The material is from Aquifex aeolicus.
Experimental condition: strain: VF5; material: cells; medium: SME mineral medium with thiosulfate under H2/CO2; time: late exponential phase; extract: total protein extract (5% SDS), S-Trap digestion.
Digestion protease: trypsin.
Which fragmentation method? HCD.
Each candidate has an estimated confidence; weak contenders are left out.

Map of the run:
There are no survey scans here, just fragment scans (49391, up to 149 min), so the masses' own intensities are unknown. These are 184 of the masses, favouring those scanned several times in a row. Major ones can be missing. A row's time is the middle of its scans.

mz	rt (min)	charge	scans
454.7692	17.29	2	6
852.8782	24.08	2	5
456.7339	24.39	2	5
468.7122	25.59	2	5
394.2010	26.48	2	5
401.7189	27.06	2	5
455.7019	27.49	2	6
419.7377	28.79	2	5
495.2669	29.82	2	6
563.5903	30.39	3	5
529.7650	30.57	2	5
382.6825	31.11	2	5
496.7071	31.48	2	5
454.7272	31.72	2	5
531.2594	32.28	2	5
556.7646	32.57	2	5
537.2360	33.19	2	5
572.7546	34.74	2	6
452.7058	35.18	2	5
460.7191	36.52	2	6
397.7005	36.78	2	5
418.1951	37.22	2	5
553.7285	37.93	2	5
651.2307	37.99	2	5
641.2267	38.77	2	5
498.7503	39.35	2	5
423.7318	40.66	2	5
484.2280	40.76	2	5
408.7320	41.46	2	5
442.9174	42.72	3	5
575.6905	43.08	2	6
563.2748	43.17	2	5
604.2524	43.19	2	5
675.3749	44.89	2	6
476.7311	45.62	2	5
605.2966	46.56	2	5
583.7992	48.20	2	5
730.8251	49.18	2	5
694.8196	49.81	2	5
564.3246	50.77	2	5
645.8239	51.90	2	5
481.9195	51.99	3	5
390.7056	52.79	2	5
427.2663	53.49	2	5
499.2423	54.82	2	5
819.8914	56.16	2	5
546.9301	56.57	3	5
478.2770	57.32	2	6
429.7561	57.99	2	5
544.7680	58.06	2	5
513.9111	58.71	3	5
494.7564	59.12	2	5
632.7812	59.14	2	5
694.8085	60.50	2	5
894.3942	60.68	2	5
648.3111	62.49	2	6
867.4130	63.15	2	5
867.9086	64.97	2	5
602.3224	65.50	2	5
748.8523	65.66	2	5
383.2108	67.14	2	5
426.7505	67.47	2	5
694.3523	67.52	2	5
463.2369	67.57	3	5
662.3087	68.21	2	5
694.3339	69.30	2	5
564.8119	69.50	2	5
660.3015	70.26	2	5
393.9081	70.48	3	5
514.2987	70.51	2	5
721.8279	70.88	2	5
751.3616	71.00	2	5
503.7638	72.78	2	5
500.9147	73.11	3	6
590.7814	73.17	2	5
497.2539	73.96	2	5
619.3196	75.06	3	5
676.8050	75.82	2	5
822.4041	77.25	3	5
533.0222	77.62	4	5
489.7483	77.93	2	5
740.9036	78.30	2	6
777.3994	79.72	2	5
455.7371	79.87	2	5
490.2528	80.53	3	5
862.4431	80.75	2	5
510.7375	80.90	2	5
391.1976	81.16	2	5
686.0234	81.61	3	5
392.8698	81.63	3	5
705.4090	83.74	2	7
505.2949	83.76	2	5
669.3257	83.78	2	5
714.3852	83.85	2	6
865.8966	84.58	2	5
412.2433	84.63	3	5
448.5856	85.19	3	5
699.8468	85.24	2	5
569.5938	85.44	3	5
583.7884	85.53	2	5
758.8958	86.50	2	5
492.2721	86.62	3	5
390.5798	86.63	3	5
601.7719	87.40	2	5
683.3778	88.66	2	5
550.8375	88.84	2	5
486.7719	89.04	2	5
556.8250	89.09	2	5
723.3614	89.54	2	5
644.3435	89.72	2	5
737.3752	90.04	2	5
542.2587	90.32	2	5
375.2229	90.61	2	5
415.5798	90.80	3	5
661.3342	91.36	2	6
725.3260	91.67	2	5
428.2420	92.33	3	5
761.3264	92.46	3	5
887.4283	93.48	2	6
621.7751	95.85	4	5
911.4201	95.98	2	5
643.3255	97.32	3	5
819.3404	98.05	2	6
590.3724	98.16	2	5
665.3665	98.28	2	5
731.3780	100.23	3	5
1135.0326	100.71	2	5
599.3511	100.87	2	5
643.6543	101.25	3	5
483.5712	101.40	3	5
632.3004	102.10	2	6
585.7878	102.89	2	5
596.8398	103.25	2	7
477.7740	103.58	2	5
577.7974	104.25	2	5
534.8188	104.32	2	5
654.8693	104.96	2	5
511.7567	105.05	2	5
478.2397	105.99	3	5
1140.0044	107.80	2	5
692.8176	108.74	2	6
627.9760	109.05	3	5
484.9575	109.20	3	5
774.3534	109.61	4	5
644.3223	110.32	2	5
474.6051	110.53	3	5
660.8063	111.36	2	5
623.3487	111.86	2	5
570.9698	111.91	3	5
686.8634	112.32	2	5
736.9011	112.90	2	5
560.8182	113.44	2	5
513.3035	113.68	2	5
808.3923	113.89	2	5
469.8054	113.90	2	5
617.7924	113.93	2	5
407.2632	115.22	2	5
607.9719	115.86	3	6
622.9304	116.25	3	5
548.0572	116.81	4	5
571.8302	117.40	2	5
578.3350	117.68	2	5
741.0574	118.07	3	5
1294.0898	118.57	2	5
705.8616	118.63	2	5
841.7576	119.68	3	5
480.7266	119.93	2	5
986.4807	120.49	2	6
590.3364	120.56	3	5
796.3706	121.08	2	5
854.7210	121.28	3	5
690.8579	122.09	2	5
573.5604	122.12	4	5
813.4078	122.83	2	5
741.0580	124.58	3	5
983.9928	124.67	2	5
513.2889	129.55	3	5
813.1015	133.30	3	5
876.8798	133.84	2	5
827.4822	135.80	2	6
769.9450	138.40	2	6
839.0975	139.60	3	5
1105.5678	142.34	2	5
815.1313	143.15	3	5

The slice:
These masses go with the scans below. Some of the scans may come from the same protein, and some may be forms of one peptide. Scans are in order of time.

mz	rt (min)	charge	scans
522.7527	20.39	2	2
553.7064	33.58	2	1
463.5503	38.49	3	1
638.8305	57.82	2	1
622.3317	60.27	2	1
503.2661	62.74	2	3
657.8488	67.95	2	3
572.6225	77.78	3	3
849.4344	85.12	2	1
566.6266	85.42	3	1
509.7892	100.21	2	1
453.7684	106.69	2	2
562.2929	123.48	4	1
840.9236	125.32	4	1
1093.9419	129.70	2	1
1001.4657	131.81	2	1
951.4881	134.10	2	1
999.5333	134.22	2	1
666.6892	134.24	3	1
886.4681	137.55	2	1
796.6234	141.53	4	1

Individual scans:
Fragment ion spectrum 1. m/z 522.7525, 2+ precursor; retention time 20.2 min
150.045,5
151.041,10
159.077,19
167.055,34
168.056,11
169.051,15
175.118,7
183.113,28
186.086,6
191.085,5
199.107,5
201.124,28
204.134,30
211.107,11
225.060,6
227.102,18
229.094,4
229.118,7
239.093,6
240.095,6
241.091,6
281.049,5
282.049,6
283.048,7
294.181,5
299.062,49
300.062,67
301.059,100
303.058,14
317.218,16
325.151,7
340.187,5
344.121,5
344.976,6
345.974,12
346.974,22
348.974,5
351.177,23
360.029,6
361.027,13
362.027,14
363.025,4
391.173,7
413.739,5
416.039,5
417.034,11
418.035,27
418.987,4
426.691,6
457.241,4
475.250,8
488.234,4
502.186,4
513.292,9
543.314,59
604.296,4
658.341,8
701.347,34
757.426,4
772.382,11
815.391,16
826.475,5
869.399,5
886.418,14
Best match: no reliable match

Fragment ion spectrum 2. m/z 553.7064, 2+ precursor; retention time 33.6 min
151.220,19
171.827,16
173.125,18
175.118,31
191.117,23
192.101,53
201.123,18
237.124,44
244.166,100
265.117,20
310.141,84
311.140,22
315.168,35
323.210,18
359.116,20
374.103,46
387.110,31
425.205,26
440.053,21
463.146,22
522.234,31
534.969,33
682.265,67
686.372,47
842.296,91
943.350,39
Best match: YTC[Carbamidomethyl]TMC[Carbamidomethyl]DR (prob. 99%)
Fragment assignments: 175.118 y1, 237.124 a2, 265.117 b2, 682.265 y5, 842.296 y6, 943.350 y7

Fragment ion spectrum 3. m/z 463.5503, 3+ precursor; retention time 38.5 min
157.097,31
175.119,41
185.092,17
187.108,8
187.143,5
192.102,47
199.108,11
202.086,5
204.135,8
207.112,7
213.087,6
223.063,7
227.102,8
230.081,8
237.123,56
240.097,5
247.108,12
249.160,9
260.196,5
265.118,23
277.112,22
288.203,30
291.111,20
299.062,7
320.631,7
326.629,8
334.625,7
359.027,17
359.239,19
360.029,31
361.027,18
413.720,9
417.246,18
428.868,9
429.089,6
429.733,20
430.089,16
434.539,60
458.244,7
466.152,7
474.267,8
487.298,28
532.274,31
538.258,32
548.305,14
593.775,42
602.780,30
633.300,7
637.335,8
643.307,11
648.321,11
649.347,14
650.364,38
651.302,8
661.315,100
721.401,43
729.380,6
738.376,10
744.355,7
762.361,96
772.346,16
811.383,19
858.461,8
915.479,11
Best match: SPEC[Carbamidomethyl]GHAYQAIR (prob. 99%)
Fragment assignments: 157.097 a2, 175.119 y1, 185.092 b2, 288.203 y2, 334.625 b6^2, 359.239 y3, 429.733 y7^2, 434.539 y11^3, 458.244 y8^2, 487.298 y4, 538.258 y9^2, 593.775 y10-H2O^2, 602.780 y10^2, 650.364 y5, 651.302 y11^2, 721.401 y6, 858.461 y7, 915.479 y8

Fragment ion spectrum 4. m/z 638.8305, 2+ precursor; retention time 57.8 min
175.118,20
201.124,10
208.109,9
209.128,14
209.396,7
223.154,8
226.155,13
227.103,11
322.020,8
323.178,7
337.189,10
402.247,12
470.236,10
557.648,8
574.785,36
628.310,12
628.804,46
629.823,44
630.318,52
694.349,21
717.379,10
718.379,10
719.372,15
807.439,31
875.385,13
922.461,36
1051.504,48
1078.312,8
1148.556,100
Best match: KPEDLYEQVR (prob. 99%)
Fragment assignments: 175.118 y1, 209.128 b2-NH3, 226.155 b2, 227.103 internal-PE, 337.189 b3-H2O, 402.247 y3, 574.785 y9^2, 629.823 prec-H2O^2, 630.318 prec-NH3^2, 694.349 y5, 807.439 y6, 922.461 y7, 1051.504 y8, 1148.556 y9

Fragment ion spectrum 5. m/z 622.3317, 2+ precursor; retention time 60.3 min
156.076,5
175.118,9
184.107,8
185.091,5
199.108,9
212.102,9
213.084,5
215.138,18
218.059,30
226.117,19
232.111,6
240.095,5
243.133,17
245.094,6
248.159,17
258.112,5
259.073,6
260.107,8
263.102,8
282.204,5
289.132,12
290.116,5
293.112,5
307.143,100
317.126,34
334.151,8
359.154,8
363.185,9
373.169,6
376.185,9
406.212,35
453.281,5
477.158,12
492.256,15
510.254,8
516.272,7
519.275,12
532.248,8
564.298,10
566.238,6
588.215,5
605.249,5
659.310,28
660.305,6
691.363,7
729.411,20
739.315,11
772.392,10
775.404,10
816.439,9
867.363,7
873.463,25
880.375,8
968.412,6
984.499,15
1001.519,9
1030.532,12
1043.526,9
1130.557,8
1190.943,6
Best match: IEQGSPLGVDTK (prob. 99%)
Fragment assignments: 215.138 a2, 243.133 b2, 248.159 y2, 363.185 y3, 373.169 internal-GVDT, 492.256 y10-H2O^2, 519.275 y5, 729.411 y7, 816.439 y8, 873.463 y9, 984.499 y10-NH3, 1001.519 y10, 1130.557 y11

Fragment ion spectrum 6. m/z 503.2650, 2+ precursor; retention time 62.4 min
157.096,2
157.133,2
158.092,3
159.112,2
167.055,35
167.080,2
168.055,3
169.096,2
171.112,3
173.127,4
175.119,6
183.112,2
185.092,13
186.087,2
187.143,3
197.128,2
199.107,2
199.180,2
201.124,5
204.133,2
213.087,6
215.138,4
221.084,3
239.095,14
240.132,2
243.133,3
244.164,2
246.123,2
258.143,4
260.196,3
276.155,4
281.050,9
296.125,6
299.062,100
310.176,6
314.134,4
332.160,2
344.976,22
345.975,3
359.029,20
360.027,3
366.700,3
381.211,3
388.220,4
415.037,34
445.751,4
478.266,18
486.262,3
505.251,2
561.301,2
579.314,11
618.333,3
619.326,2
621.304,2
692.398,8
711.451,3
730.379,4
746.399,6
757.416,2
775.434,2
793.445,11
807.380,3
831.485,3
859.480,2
Best match: DPTLTPAYK (prob. 99%)
Fragment assignments: 185.092 a2, 213.087 b2, 296.125 b3-H2O, 310.176 y2, 314.134 b3, 332.160 internal-PAY, 381.211 y3, 388.220 y7-H2O^2, 445.751 y8^2, 478.266 y4, 561.301 y5-H2O, 579.314 y5, 692.398 y6, 775.434 y7-H2O, 793.445 y7

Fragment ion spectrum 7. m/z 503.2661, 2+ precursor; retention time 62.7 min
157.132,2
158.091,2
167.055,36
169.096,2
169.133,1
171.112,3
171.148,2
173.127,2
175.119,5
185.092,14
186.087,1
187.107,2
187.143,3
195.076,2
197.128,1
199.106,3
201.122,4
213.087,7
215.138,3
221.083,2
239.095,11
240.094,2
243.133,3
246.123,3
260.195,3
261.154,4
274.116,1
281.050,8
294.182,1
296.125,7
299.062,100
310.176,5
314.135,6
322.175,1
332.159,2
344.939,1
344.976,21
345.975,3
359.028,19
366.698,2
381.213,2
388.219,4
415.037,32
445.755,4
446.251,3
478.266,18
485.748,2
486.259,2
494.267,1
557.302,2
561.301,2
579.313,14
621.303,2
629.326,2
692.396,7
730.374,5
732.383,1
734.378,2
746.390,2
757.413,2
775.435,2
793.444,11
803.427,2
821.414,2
The same precursor as scan 6 and at about the same time. The peaks in common include that scan's b3, y2, y3, y4, y5, y6, y7 and y8^2.
Best match: DPTLTPAYK (prob. 99%)
Fragment assignments: 185.092 a2, 195.076 b2-H2O, 213.087 b2, 296.125 b3-H2O, 310.176 y2, 314.135 b3, 332.159 internal-PAY, 381.213 y3, 388.219 y7-H2O^2, 445.755 y8^2, 478.266 y4, 561.301 y5-H2O, 579.313 y5, 692.396 y6, 775.435 y7-H2O, 793.444 y7

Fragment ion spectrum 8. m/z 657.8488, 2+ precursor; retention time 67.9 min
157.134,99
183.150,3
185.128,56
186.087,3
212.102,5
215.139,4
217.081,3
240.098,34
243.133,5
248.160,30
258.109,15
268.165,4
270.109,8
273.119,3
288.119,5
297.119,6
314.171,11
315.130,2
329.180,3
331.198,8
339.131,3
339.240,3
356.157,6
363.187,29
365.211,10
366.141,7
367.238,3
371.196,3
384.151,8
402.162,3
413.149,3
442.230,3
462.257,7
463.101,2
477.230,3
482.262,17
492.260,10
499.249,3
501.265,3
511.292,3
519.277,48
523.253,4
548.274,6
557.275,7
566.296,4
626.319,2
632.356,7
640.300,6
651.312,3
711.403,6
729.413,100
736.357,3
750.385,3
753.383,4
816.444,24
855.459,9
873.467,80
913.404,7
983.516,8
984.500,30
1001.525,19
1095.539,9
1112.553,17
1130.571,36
Against scan 5, this peptide measures about 71.03 Da heavier. The peaks in common include that scan's y2, y3, y5, y7, y8, y9, y10 and y11. Moved by the same mass: scan 5's b2 to 314.171 (b3 here).
Best match: AIEQGSPLGVDTK (prob. 99%)
Fragment assignments: 157.134 a2, 185.128 b2, 186.087 internal-QG, 215.139 internal-IE-CO, 217.081 internal-DT, 240.098 internal-EQ-H2O, 243.133 internal-IE, 248.160 y2, 258.109 internal-EQ, 268.165 internal-PLG, 273.119 internal-QGS, 297.119 internal-EQG-H2O, 314.171 b3, 315.130 internal-EQG, 363.187 y3, 365.211 y7^2, 402.162 internal-EQGS, 442.230 b4, 462.257 y4, 482.262 internal-PLGVD, 492.260 y10-H2O^2, 499.249 b5, 501.265 y10^2, 519.277 y5, 557.275 y11-NH3^2, 632.356 y6, 711.403 y7-H2O, 729.413 y7, 816.444 y8, 855.459 y9-H2O, 873.467 y9, 983.516 y10-H2O, 984.500 y10-NH3, 1001.525 y10, 1112.553 y11-H2O, 1130.571 y11

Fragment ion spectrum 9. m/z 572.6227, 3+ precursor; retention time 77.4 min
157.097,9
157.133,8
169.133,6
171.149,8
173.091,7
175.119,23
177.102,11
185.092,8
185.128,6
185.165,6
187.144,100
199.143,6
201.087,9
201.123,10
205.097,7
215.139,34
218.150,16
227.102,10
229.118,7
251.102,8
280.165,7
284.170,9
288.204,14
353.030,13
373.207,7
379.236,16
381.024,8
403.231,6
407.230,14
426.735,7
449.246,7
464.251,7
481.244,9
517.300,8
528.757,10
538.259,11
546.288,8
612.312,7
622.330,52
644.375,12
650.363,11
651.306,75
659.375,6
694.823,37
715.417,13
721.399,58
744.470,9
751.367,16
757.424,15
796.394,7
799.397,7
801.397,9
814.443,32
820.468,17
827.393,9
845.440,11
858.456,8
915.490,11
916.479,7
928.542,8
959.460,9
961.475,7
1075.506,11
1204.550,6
Compared with scan 3, the neutral mass is about 327.22 Da heavier. The peaks in common include scan 3's y1, y2, y5, y6, y7, y9^2 and y11^2.
Best match: TIISPEC[Carbamidomethyl]GHAYQAIR (prob. 99%)
Fragment assignments: 157.097 internal-SP-CO, 157.133 internal-AI-CO, 175.119 y1, 185.092 internal-SP, 185.128 internal-AI, 187.144 a2, 201.123 internal-IS, 215.139 b2, 227.102 internal-PE, 288.204 y2, 538.259 y9^2, 650.363 y5, 651.306 y11^2, 694.823 y12^2, 721.399 y6, 751.367 y13^2, 799.397 y14-NH3^2, 858.456 y7, 1075.506 y9, 1204.550 y10

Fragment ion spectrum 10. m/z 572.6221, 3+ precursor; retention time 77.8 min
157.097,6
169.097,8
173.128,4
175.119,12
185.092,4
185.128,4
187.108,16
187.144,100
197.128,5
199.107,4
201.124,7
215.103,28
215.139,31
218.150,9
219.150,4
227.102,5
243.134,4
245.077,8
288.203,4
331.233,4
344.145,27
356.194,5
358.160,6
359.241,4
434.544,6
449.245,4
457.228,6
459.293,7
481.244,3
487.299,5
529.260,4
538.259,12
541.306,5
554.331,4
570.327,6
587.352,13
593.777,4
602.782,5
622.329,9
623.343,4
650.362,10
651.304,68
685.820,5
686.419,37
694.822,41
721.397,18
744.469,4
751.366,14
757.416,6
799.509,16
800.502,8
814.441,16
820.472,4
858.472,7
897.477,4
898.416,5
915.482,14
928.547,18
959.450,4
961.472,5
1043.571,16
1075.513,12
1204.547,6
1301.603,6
Same precursor as scan 9 and at about the same time. Shared peaks include scan 9's y5, y6, y9, y9^2, y10, y11^2, y12^2 and y13^2.
Best match: TIISPEC[Carbamidomethyl]GHAYQAIR (prob. 99%)
Fragment assignments: 157.097 internal-SP-CO, 173.128 internal-IS-CO, 175.119 y1, 185.092 internal-SP, 185.128 internal-AI, 187.144 a2, 197.128 b2-H2O, 199.107 internal-PE-CO, 201.124 internal-IS, 215.139 b2, 227.102 internal-PE, 288.203 y2, 359.241 y3, 487.299 y4, 538.259 y9^2, 593.777 y10-H2O^2, 602.782 y10^2, 623.343 b6-H2O, 650.362 y5, 651.304 y11^2, 685.820 y12-H2O^2, 694.822 y12^2, 721.397 y6, 751.366 y13^2, 915.482 y8, 1075.513 y9, 1204.547 y10, 1301.603 y11
Probably co-isolated: VDEIVQQIAK [z=2] - 215.103 b2, 218.150 y2, 331.233 y3, 344.145 b3, 457.228 b4, 459.293 y4, 587.352 y5, 686.419 y6, 799.509 y7, 928.547 y8, 1043.571 y9

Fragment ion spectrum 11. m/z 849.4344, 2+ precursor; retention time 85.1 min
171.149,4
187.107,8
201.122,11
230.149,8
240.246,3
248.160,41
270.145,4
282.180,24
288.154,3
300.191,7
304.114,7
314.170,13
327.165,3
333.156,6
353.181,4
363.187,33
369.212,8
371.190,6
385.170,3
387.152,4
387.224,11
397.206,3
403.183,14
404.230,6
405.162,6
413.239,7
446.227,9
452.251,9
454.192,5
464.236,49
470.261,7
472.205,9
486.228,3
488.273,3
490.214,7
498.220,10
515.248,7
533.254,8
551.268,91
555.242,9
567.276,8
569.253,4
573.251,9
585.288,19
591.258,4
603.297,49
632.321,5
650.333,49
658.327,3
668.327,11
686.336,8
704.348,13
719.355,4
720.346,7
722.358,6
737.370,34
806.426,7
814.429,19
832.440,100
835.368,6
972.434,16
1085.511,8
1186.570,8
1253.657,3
Best match: VVDVVTLHDSC[Carbamidomethyl]QIGR (prob. 90%)
Fragment assignments: 171.149 a2, 314.170 b3, 413.239 b4, 668.327 b12-H2O^2, 720.346 y6, 835.368 y7, 972.434 y8, 1085.511 y9, 1186.570 y10

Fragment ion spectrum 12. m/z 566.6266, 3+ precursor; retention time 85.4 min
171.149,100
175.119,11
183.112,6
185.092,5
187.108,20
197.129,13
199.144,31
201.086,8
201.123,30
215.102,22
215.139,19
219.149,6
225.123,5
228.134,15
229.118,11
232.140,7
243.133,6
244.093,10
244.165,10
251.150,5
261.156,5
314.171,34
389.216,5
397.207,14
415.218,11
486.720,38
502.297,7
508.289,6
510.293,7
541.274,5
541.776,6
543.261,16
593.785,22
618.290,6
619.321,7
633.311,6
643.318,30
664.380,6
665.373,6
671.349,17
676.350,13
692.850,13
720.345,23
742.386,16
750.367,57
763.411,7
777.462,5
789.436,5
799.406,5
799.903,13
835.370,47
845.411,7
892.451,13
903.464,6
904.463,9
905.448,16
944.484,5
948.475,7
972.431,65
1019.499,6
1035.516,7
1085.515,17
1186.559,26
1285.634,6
Same neutral mass as scan 11, in a different charge state and at about the same time. Recurring here: that scan's b3, y6, y7, y8, y9 and y10.
Best match: VVDVVTLHDSC[Carbamidomethyl]QIGR (prob. 99%)
Fragment assignments: 171.149 a2, 175.119 y1, 183.112 internal-VT-H2O, 187.108 internal-VD-CO, 197.129 internal-TL-H2O, 199.144 b2, 201.123 internal-VT, 215.102 internal-VD, 215.139 internal-TL, 232.140 y2, 251.150 internal-LH, 314.171 b3, 415.218 internal-DVVT, 486.720 y8^2, 543.261 y9^2, 593.785 y10^2, 633.311 y5, 643.318 y11^2, 692.850 y12^2, 720.345 y6, 750.367 y13^2, 799.903 y14^2, 835.370 y7, 972.431 y8, 1085.515 y9, 1186.559 y10, 1285.634 y11

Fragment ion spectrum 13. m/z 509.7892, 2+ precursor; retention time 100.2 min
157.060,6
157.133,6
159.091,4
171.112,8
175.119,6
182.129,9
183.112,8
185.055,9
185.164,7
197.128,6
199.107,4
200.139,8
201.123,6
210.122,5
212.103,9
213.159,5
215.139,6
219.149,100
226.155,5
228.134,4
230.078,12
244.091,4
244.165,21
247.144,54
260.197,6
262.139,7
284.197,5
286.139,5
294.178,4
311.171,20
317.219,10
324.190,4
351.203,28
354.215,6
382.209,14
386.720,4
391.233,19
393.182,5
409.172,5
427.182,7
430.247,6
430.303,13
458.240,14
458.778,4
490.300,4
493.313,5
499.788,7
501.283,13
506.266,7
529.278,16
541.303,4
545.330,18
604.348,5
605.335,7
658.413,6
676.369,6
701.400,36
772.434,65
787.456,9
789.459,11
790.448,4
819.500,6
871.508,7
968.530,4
Best match: FVAPNVFPK (prob. 99%)
Fragment assignments: 171.112 internal-VA, 212.103 internal-PN, 219.149 a2, 226.155 y2-H2O, 244.165 y2, 247.144 b2, 311.171 internal-PNV, 351.203 y6^2, 382.209 internal-VAPN, 386.720 y7^2, 391.233 y3, 458.240 internal-PNVF, 490.300 y4, 501.283 prec-NH3^2, 529.278 b5, 604.348 y5, 701.400 y6, 772.434 y7, 871.508 y8

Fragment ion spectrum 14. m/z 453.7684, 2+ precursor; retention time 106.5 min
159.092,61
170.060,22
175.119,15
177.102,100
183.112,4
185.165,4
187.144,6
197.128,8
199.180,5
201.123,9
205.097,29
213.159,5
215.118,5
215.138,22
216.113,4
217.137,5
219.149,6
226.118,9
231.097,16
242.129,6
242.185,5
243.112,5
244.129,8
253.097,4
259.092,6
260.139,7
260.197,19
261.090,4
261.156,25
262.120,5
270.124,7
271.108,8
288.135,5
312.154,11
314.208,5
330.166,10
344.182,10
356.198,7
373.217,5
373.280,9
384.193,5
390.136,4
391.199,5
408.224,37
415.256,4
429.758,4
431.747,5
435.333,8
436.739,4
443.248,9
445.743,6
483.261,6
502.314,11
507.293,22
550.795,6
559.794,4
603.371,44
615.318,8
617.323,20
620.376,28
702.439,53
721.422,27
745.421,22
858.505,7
Best match: GFVTEILK (prob. 99%)
Fragment assignments: 177.102 a2, 205.097 b2, 242.185 y2-H2O, 260.197 y2, 312.154 internal-VTE-H2O, 330.166 internal-VTE, 344.182 internal-TEI, 373.280 y3, 443.248 internal-VTEI, 603.371 y5, 702.439 y6

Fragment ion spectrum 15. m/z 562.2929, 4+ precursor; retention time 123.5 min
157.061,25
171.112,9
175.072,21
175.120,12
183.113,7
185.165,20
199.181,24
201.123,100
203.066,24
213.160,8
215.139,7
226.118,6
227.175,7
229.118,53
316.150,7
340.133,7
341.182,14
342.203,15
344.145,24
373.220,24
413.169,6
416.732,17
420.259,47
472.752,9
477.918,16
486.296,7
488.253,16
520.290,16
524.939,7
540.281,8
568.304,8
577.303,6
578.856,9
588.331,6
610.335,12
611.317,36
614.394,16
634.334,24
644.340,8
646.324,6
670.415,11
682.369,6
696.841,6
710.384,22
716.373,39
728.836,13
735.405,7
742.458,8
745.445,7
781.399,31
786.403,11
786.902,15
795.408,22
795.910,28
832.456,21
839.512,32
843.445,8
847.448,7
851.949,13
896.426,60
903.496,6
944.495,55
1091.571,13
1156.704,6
Best match: SDLDLLGTPDKFPHVATTYR (prob. 99%)
Fragment assignments: 175.072 a2, 175.120 y1, 203.066 b2, 316.150 b3, 341.182 internal-PDK, 342.203 internal-LDL, 413.169 b4-H2O, 472.752 y8^2, 477.918 y12^3, 488.253 internal-PDKF, 540.281 y4, 568.304 y15^3, 610.335 y10^2, 611.317 y5, 644.340 y17^3, 710.384 y6, 716.373 y12^2, 786.403 y14-H2O^2, 786.902 y14-NH3^2, 795.408 y14^2, 795.910 y14^2 M+1, 843.445 y15-NH3^2, 847.448 y7, 851.949 y15^2, 944.495 y8, 1091.571 y9
Probably co-isolated: DLDFNFPTR [z=2] - 229.118 b2, 344.145 b3, 373.220 y3, 520.290 y4, 634.334 y5, 781.399 y6, 896.426 y7

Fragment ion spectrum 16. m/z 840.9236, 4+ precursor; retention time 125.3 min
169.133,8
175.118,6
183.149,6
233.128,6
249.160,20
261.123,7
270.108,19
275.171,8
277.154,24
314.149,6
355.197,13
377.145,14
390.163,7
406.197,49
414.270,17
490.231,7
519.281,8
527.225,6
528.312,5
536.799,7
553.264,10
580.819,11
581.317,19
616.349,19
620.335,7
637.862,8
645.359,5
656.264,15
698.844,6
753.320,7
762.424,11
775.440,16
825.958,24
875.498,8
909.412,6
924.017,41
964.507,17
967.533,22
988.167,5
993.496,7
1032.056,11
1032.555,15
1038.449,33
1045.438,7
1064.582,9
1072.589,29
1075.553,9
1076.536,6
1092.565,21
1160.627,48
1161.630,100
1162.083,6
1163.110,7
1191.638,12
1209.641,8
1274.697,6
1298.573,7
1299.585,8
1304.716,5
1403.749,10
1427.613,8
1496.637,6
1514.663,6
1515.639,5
Best match: DGPLPEHYEPYESPVTNILHPNVPHNPVAK (prob. 99%)
Fragment assignments: 270.108 b3, 390.163 internal-YEP, 414.270 y4, 527.225 internal-PEHY, 528.312 y5, 536.799 y10^2, 616.349 y17^3, 645.359 y18^3, 656.264 internal-PEHYE, 753.320 internal-PEHYEP, 762.424 y7, 775.440 y14^2, 825.958 y15^2, 875.498 y16^2, 909.412 b8, 924.017 y17^2, 967.533 y18^2, 993.496 y26^3, 1032.056 y19^2, 1032.555 y19^2 M+1, 1038.449 b9, 1072.589 y10, 1209.641 y11, 1298.573 b11, 1299.585 b11 M+1, 1427.613 b12, 1496.637 b13-H2O
Probably co-isolated: LYELPSGSVIGTSSLR [z=2] - 175.118 y1, 277.154 b2, 406.197 b3, 519.281 b4, 620.335 y6, 1160.627 y12

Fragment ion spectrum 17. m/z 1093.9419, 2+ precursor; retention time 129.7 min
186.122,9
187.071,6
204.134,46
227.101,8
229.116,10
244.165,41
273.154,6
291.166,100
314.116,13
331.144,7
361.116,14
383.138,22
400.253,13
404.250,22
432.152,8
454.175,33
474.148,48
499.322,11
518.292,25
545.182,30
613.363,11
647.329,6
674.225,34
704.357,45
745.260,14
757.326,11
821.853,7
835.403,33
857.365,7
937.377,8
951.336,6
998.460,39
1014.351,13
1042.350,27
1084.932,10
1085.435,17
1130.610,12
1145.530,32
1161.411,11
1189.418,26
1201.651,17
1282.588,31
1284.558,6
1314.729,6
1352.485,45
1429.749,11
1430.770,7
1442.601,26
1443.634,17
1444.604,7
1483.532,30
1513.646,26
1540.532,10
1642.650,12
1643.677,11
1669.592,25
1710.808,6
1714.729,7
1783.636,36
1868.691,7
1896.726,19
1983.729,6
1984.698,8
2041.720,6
Best match: C[Pyro-carbamidomethyl]GLC[Carbamidomethyl]AEAC[Carbamidomethyl]HFYMGENISGK (prob. 70%)
Fragment assignments: 186.122 y2-H2O, 187.071 internal-GE, 204.134 y2, 273.154 y3-H2O, 291.166 y3, 314.116 b3, 331.144 internal-GLC[Carbamidomethyl], 361.116 internal-C[Carbamidomethyl]AE, 404.250 y4, 432.152 internal-C[Carbamidomethyl]AEA, 474.148 b4, 518.292 y5, 545.182 b5, 647.329 y6, 674.225 b6, 704.357 y7, 745.260 b7, 757.326 y13^2, 821.853 y14^2, 835.403 y8, 857.365 y15^2, 937.377 y16^2, 998.460 y9, 1014.351 a9, 1042.350 b9, 1084.932 prec-H2O^2, 1085.435 prec-NH3^2, 1145.530 y10, 1189.418 b10, 1282.588 y11, 1352.485 b11, 1442.601 y12, 1483.532 b12, 1513.646 y13, 1540.532 b13, 1669.592 b14, 1783.636 b15, 1896.726 b16, 1983.729 b17

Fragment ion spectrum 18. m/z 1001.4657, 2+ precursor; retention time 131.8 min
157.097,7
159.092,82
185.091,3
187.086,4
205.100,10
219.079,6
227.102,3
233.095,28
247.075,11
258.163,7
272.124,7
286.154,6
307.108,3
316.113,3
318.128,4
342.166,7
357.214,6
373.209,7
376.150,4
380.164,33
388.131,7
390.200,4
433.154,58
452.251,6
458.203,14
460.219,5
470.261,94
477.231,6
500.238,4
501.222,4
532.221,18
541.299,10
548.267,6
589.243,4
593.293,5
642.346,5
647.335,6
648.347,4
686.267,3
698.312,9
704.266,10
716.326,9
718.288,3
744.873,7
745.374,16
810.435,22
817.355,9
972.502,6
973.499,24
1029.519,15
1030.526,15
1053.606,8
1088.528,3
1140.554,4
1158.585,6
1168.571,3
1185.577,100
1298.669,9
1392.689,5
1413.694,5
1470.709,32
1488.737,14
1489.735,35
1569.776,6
Best match: DMWVGDIPDYPATAPPEK (prob. 99%)
Fragment assignments: 157.097 internal-VG, 159.092 imm. W, 219.079 a2, 227.102 internal-PE, 247.075 b2, 272.124 internal-VGD, 286.154 internal-WV, 318.128 internal-MW, 373.209 y3, 376.150 internal-PDY, 433.154 b3, 452.251 y4-H2O, 458.203 internal-WVGD, 470.261 y4, 532.221 b4, 541.299 y5, 589.243 b5, 593.293 y11^2, 642.346 y6, 686.267 b6-H2O, 704.266 b6, 810.435 y8, 817.355 b7, 973.499 y9, 1088.528 y10, 1185.577 y11, 1298.669 y12, 1413.694 y13, 1470.709 y14, 1569.776 y15

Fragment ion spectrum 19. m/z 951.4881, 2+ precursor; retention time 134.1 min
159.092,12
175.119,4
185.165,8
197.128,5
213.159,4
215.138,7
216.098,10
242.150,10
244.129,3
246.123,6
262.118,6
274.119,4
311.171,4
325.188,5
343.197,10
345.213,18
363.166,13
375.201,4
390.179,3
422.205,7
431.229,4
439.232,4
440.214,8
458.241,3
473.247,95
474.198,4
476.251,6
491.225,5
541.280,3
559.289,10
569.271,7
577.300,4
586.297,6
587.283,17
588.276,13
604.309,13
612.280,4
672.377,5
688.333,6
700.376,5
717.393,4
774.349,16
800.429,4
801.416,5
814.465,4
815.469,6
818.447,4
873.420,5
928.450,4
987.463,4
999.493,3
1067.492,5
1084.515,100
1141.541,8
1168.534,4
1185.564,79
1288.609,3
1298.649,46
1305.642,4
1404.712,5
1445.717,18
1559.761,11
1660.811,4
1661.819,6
Best match: GAITNFITPNVWDPNSR (prob. 90%)
Fragment assignments: 159.092 imm. W, 175.119 y1, 197.128 internal-IT-H2O, 215.138 internal-IT, 216.098 internal-TN, 242.150 b3, 262.118 internal-NF, 311.171 internal-PNV, 325.188 b4-H2O, 343.197 b4, 363.166 internal-TNF, 375.201 internal-NFI, 439.232 b5-H2O, 440.214 b5-NH3, 473.247 y4, 476.251 internal-ITNF, 586.297 b6-H2O, 587.283 b6-NH3, 588.276 y5, 604.309 b6, 612.280 internal-PNVWD, 717.393 b7, 774.349 y6, 800.429 b8-H2O, 801.416 b8-NH3, 818.447 b8, 873.420 y7, 987.463 y8, 1067.492 y9-NH3, 1084.515 y9, 1168.534 y10-NH3, 1185.564 y10, 1298.649 y11, 1445.717 y12, 1559.761 y13, 1660.811 y14, 1661.819 y14 M+1

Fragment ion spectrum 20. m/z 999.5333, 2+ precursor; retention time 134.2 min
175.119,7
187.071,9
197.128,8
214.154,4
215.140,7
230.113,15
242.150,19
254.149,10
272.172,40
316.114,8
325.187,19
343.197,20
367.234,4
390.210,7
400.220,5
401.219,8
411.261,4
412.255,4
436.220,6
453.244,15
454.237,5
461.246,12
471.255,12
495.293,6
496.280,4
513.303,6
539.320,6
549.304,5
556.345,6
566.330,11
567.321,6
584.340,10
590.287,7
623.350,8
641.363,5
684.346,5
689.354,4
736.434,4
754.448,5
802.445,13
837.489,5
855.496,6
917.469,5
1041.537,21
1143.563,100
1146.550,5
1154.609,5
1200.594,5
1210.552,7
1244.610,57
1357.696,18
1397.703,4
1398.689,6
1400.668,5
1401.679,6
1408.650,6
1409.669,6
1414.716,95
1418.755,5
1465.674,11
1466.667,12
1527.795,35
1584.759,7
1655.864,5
Best match: GALTQIGLTPEDLVEATNR (prob. 99%)
Fragment assignments: 175.119 y1, 197.128 internal-LT-H2O, 214.154 a3, 215.140 internal-LT, 230.113 internal-TQ, 242.150 b3, 325.187 b4-H2O, 343.197 b4, 390.210 y3, 400.220 internal-TQIG, 412.255 internal-QIGL, 453.244 b5-H2O, 461.246 y4, 471.255 b5, 556.345 a6, 566.330 b6-H2O, 567.321 b6-NH3, 584.340 b6, 590.287 y5, 623.350 b7-H2O, 641.363 b7, 689.354 y6, 736.434 b8-H2O, 754.448 b8, 802.445 y7, 837.489 b9-H2O, 855.496 b9, 917.469 y8, 1143.563 y10, 1244.610 y11, 1357.696 y12, 1397.703 y13-NH3, 1414.716 y13, 1527.795 y14, 1655.864 y15

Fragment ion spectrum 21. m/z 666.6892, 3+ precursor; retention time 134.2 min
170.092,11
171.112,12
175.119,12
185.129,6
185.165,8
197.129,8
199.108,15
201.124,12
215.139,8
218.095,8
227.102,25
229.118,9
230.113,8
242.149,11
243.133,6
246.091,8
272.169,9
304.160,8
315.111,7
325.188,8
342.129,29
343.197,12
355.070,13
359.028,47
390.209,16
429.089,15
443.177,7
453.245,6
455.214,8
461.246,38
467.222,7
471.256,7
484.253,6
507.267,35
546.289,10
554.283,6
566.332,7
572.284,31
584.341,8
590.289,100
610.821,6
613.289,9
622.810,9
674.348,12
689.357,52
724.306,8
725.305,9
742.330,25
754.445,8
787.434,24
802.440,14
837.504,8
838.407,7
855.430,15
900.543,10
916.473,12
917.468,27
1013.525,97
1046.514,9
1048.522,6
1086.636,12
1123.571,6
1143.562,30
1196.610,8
The same neutral mass as scan 20, at another charge and at about the same time. The peaks in common include scan 20's y1, y3, y4, y5, y6, y7, y8 and y10.
Best match: GALTQIGLTPEDLVEATNR (prob. 99%)
Fragment assignments: 171.112 internal-IG, 175.119 y1, 185.129 internal-AL, 197.129 internal-LT-H2O, 199.108 internal-TP, 201.124 internal-DL-CO, 215.139 internal-LT, 227.102 internal-PE, 229.118 internal-DL, 230.113 internal-TQ, 242.149 b3, 325.188 b4-H2O, 342.129 internal-PED, 343.197 b4, 390.209 y3, 443.177 internal-TPED, 453.245 b5-H2O, 455.214 internal-PEDL, 461.246 y4, 471.256 b5, 554.283 internal-PEDLV, 566.332 b6-H2O, 572.284 y10^2, 584.341 b6, 590.289 y5, 622.810 y11^2, 689.357 y6, 754.445 b8, 802.440 y7, 917.468 y8, 1046.514 y9, 1143.562 y10, 1196.610 b12

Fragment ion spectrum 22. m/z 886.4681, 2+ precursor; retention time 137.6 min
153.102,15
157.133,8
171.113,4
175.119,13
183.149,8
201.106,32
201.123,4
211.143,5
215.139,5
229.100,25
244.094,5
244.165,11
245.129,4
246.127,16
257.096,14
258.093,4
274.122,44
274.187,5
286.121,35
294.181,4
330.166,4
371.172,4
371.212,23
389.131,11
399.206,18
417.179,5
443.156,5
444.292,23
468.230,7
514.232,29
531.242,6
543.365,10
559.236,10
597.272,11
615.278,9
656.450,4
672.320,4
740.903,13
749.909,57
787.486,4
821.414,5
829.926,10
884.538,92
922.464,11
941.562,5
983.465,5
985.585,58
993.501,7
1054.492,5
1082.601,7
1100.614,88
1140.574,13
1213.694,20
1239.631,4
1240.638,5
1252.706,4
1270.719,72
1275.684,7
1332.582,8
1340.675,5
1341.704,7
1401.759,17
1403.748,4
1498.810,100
Best match: IC[Carbamidomethyl]PMGIDTPMLVGIVR (prob. 99%)
Fragment assignments: 171.113 internal-GI, 175.119 y1, 201.106 internal-PM-CO, 229.100 internal-PM, 246.127 a2, 258.093 internal-C[Carbamidomethyl]P, 274.122 b2, 274.187 y2, 286.121 internal-PMG, 330.166 internal-IDT, 371.172 b3, 389.131 internal-C[Carbamidomethyl]PM, 399.206 internal-PMGI, 417.179 internal-MGID, 444.292 y4, 514.232 internal-PMGID, 531.242 a5, 543.365 y5, 559.236 b5, 615.278 internal-PMGIDT, 656.450 y6, 672.320 b6, 740.903 y14-H2O^2, 749.909 y14^2, 787.486 y7, 821.414 y15-NH3^2, 829.926 y15^2, 884.538 y8, 985.585 y9, 1082.601 y10-H2O, 1100.614 y10, 1213.694 y11, 1252.706 y12-H2O, 1270.719 y12, 1401.759 y13, 1498.810 y14
Probably co-isolated: GYPITVFAPYLESASR [z=2] - 922.464 y8, 993.501 y9, 1140.574 y10, 1239.631 y11, 1340.675 y12

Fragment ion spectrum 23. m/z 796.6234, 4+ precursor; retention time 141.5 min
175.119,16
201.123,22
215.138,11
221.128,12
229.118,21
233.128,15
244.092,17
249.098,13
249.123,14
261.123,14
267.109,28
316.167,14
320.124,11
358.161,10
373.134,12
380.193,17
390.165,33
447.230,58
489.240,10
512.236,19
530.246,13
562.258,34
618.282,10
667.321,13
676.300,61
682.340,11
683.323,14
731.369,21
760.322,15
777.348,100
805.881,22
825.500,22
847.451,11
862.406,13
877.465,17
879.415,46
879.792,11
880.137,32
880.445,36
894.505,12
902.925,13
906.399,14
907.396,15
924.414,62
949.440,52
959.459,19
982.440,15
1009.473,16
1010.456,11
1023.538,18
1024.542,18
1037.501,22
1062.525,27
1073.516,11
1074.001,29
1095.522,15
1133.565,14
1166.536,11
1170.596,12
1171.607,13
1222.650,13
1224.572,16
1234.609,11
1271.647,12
Best match: EHLGMVEWLEKEEFPYELFTNDGSAGR (prob. 99%)
Fragment assignments: 175.119 y1, 201.123 internal-VE-CO, 221.128 internal-FT-CO, 229.118 internal-VE, 233.128 internal-PY-CO, 249.098 b2-H2O, 249.123 internal-FT, 261.123 internal-PY, 267.109 b2, 380.193 b3, 390.165 internal-PYE, 447.230 y5, 562.258 y6, 667.321 b6, 676.300 y7, 760.322 y8-NH3, 777.348 y8, 805.881 b13^2, 879.415 b14^2, 906.399 y9-H2O, 907.396 y9-NH3, 924.414 y9, 982.440 b8, 1009.473 b16^2, 1037.501 y10, 1074.001 b17^2, 1095.522 b9, 1166.536 y11, 1224.572 b10

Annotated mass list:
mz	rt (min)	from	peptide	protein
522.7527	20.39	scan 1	unlabelled	-
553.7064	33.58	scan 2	YTC[Carbamidomethyl]TMC[Carbamidomethyl]DR	hdrD
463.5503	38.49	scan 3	SPEC[Carbamidomethyl]GHAYQAIR	hdrD
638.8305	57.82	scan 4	KPEDLYEQVR	hdrD
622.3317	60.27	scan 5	IEQGSPLGVDTK	hdrD
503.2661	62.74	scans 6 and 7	DPTLTPAYK	hdrD
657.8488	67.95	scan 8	AIEQGSPLGVDTK	hdrD
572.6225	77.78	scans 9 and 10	TIISPEC[Carbamidomethyl]GHAYQAIR	hdrD
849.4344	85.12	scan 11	VVDVVTLHDSC[Carbamidomethyl]QIGR	hdrD
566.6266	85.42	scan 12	VVDVVTLHDSC[Carbamidomethyl]QIGR	hdrD
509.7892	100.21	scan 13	FVAPNVFPK	hdrD
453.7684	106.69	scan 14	GFVTEILK	aq_1305
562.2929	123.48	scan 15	SDLDLLGTPDKFPHVATTYR	fdoG
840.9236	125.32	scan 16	DGPLPEHYEPYESPVTNILHPNVPHNPVAK	fdoG
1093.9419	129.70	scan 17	C[Pyro-carbamidomethyl]GLC[Carbamidomethyl]AEAC[Carbamidomethyl]HFYMGENISGK (uncertain)	hdrD, if the peptide is right
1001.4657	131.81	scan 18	DMWVGDIPDYPATAPPEK	fdoG
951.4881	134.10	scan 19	GAITNFITPNVWDPNSR	fdoG
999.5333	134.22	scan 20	GALTQIGLTPEDLVEATNR	hdrD
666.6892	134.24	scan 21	GALTQIGLTPEDLVEATNR	hdrD
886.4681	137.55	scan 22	IC[Carbamidomethyl]PMGIDTPMLVGIVR	hdrD
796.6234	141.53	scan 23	EHLGMVEWLEKEEFPYELFTNDGSAGR	aq_1305

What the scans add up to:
- Scans 2, 3, 4, 5, 6, 7, 8, 9, 10, 11, 12, 13, 20, 21 and 22: 11 peptides of Heterodisulfide reductase (hdrD, O67093). These scans cover residues 60-68, 97-106, 110-117, 121-168, 263-286 and 314-328 of its 434 residues. Scan 17 may belong here too.
- Scans 14 and 23: 2 peptides of Dihydroorotate dehydrogenase B (NAD(+)), electron transfer subunit homolog (aq_1305, O67329). These scans cover residues 143-169 and 171-178 of its 251 residues.
- Scans 15, 16, 18 and 19: 4 peptides of Formate dehydrogenase alpha subunit (fdoG, O67146). These scans cover residues 800-817, 843-872, 876-895 and 983-999 of its 1015 residues.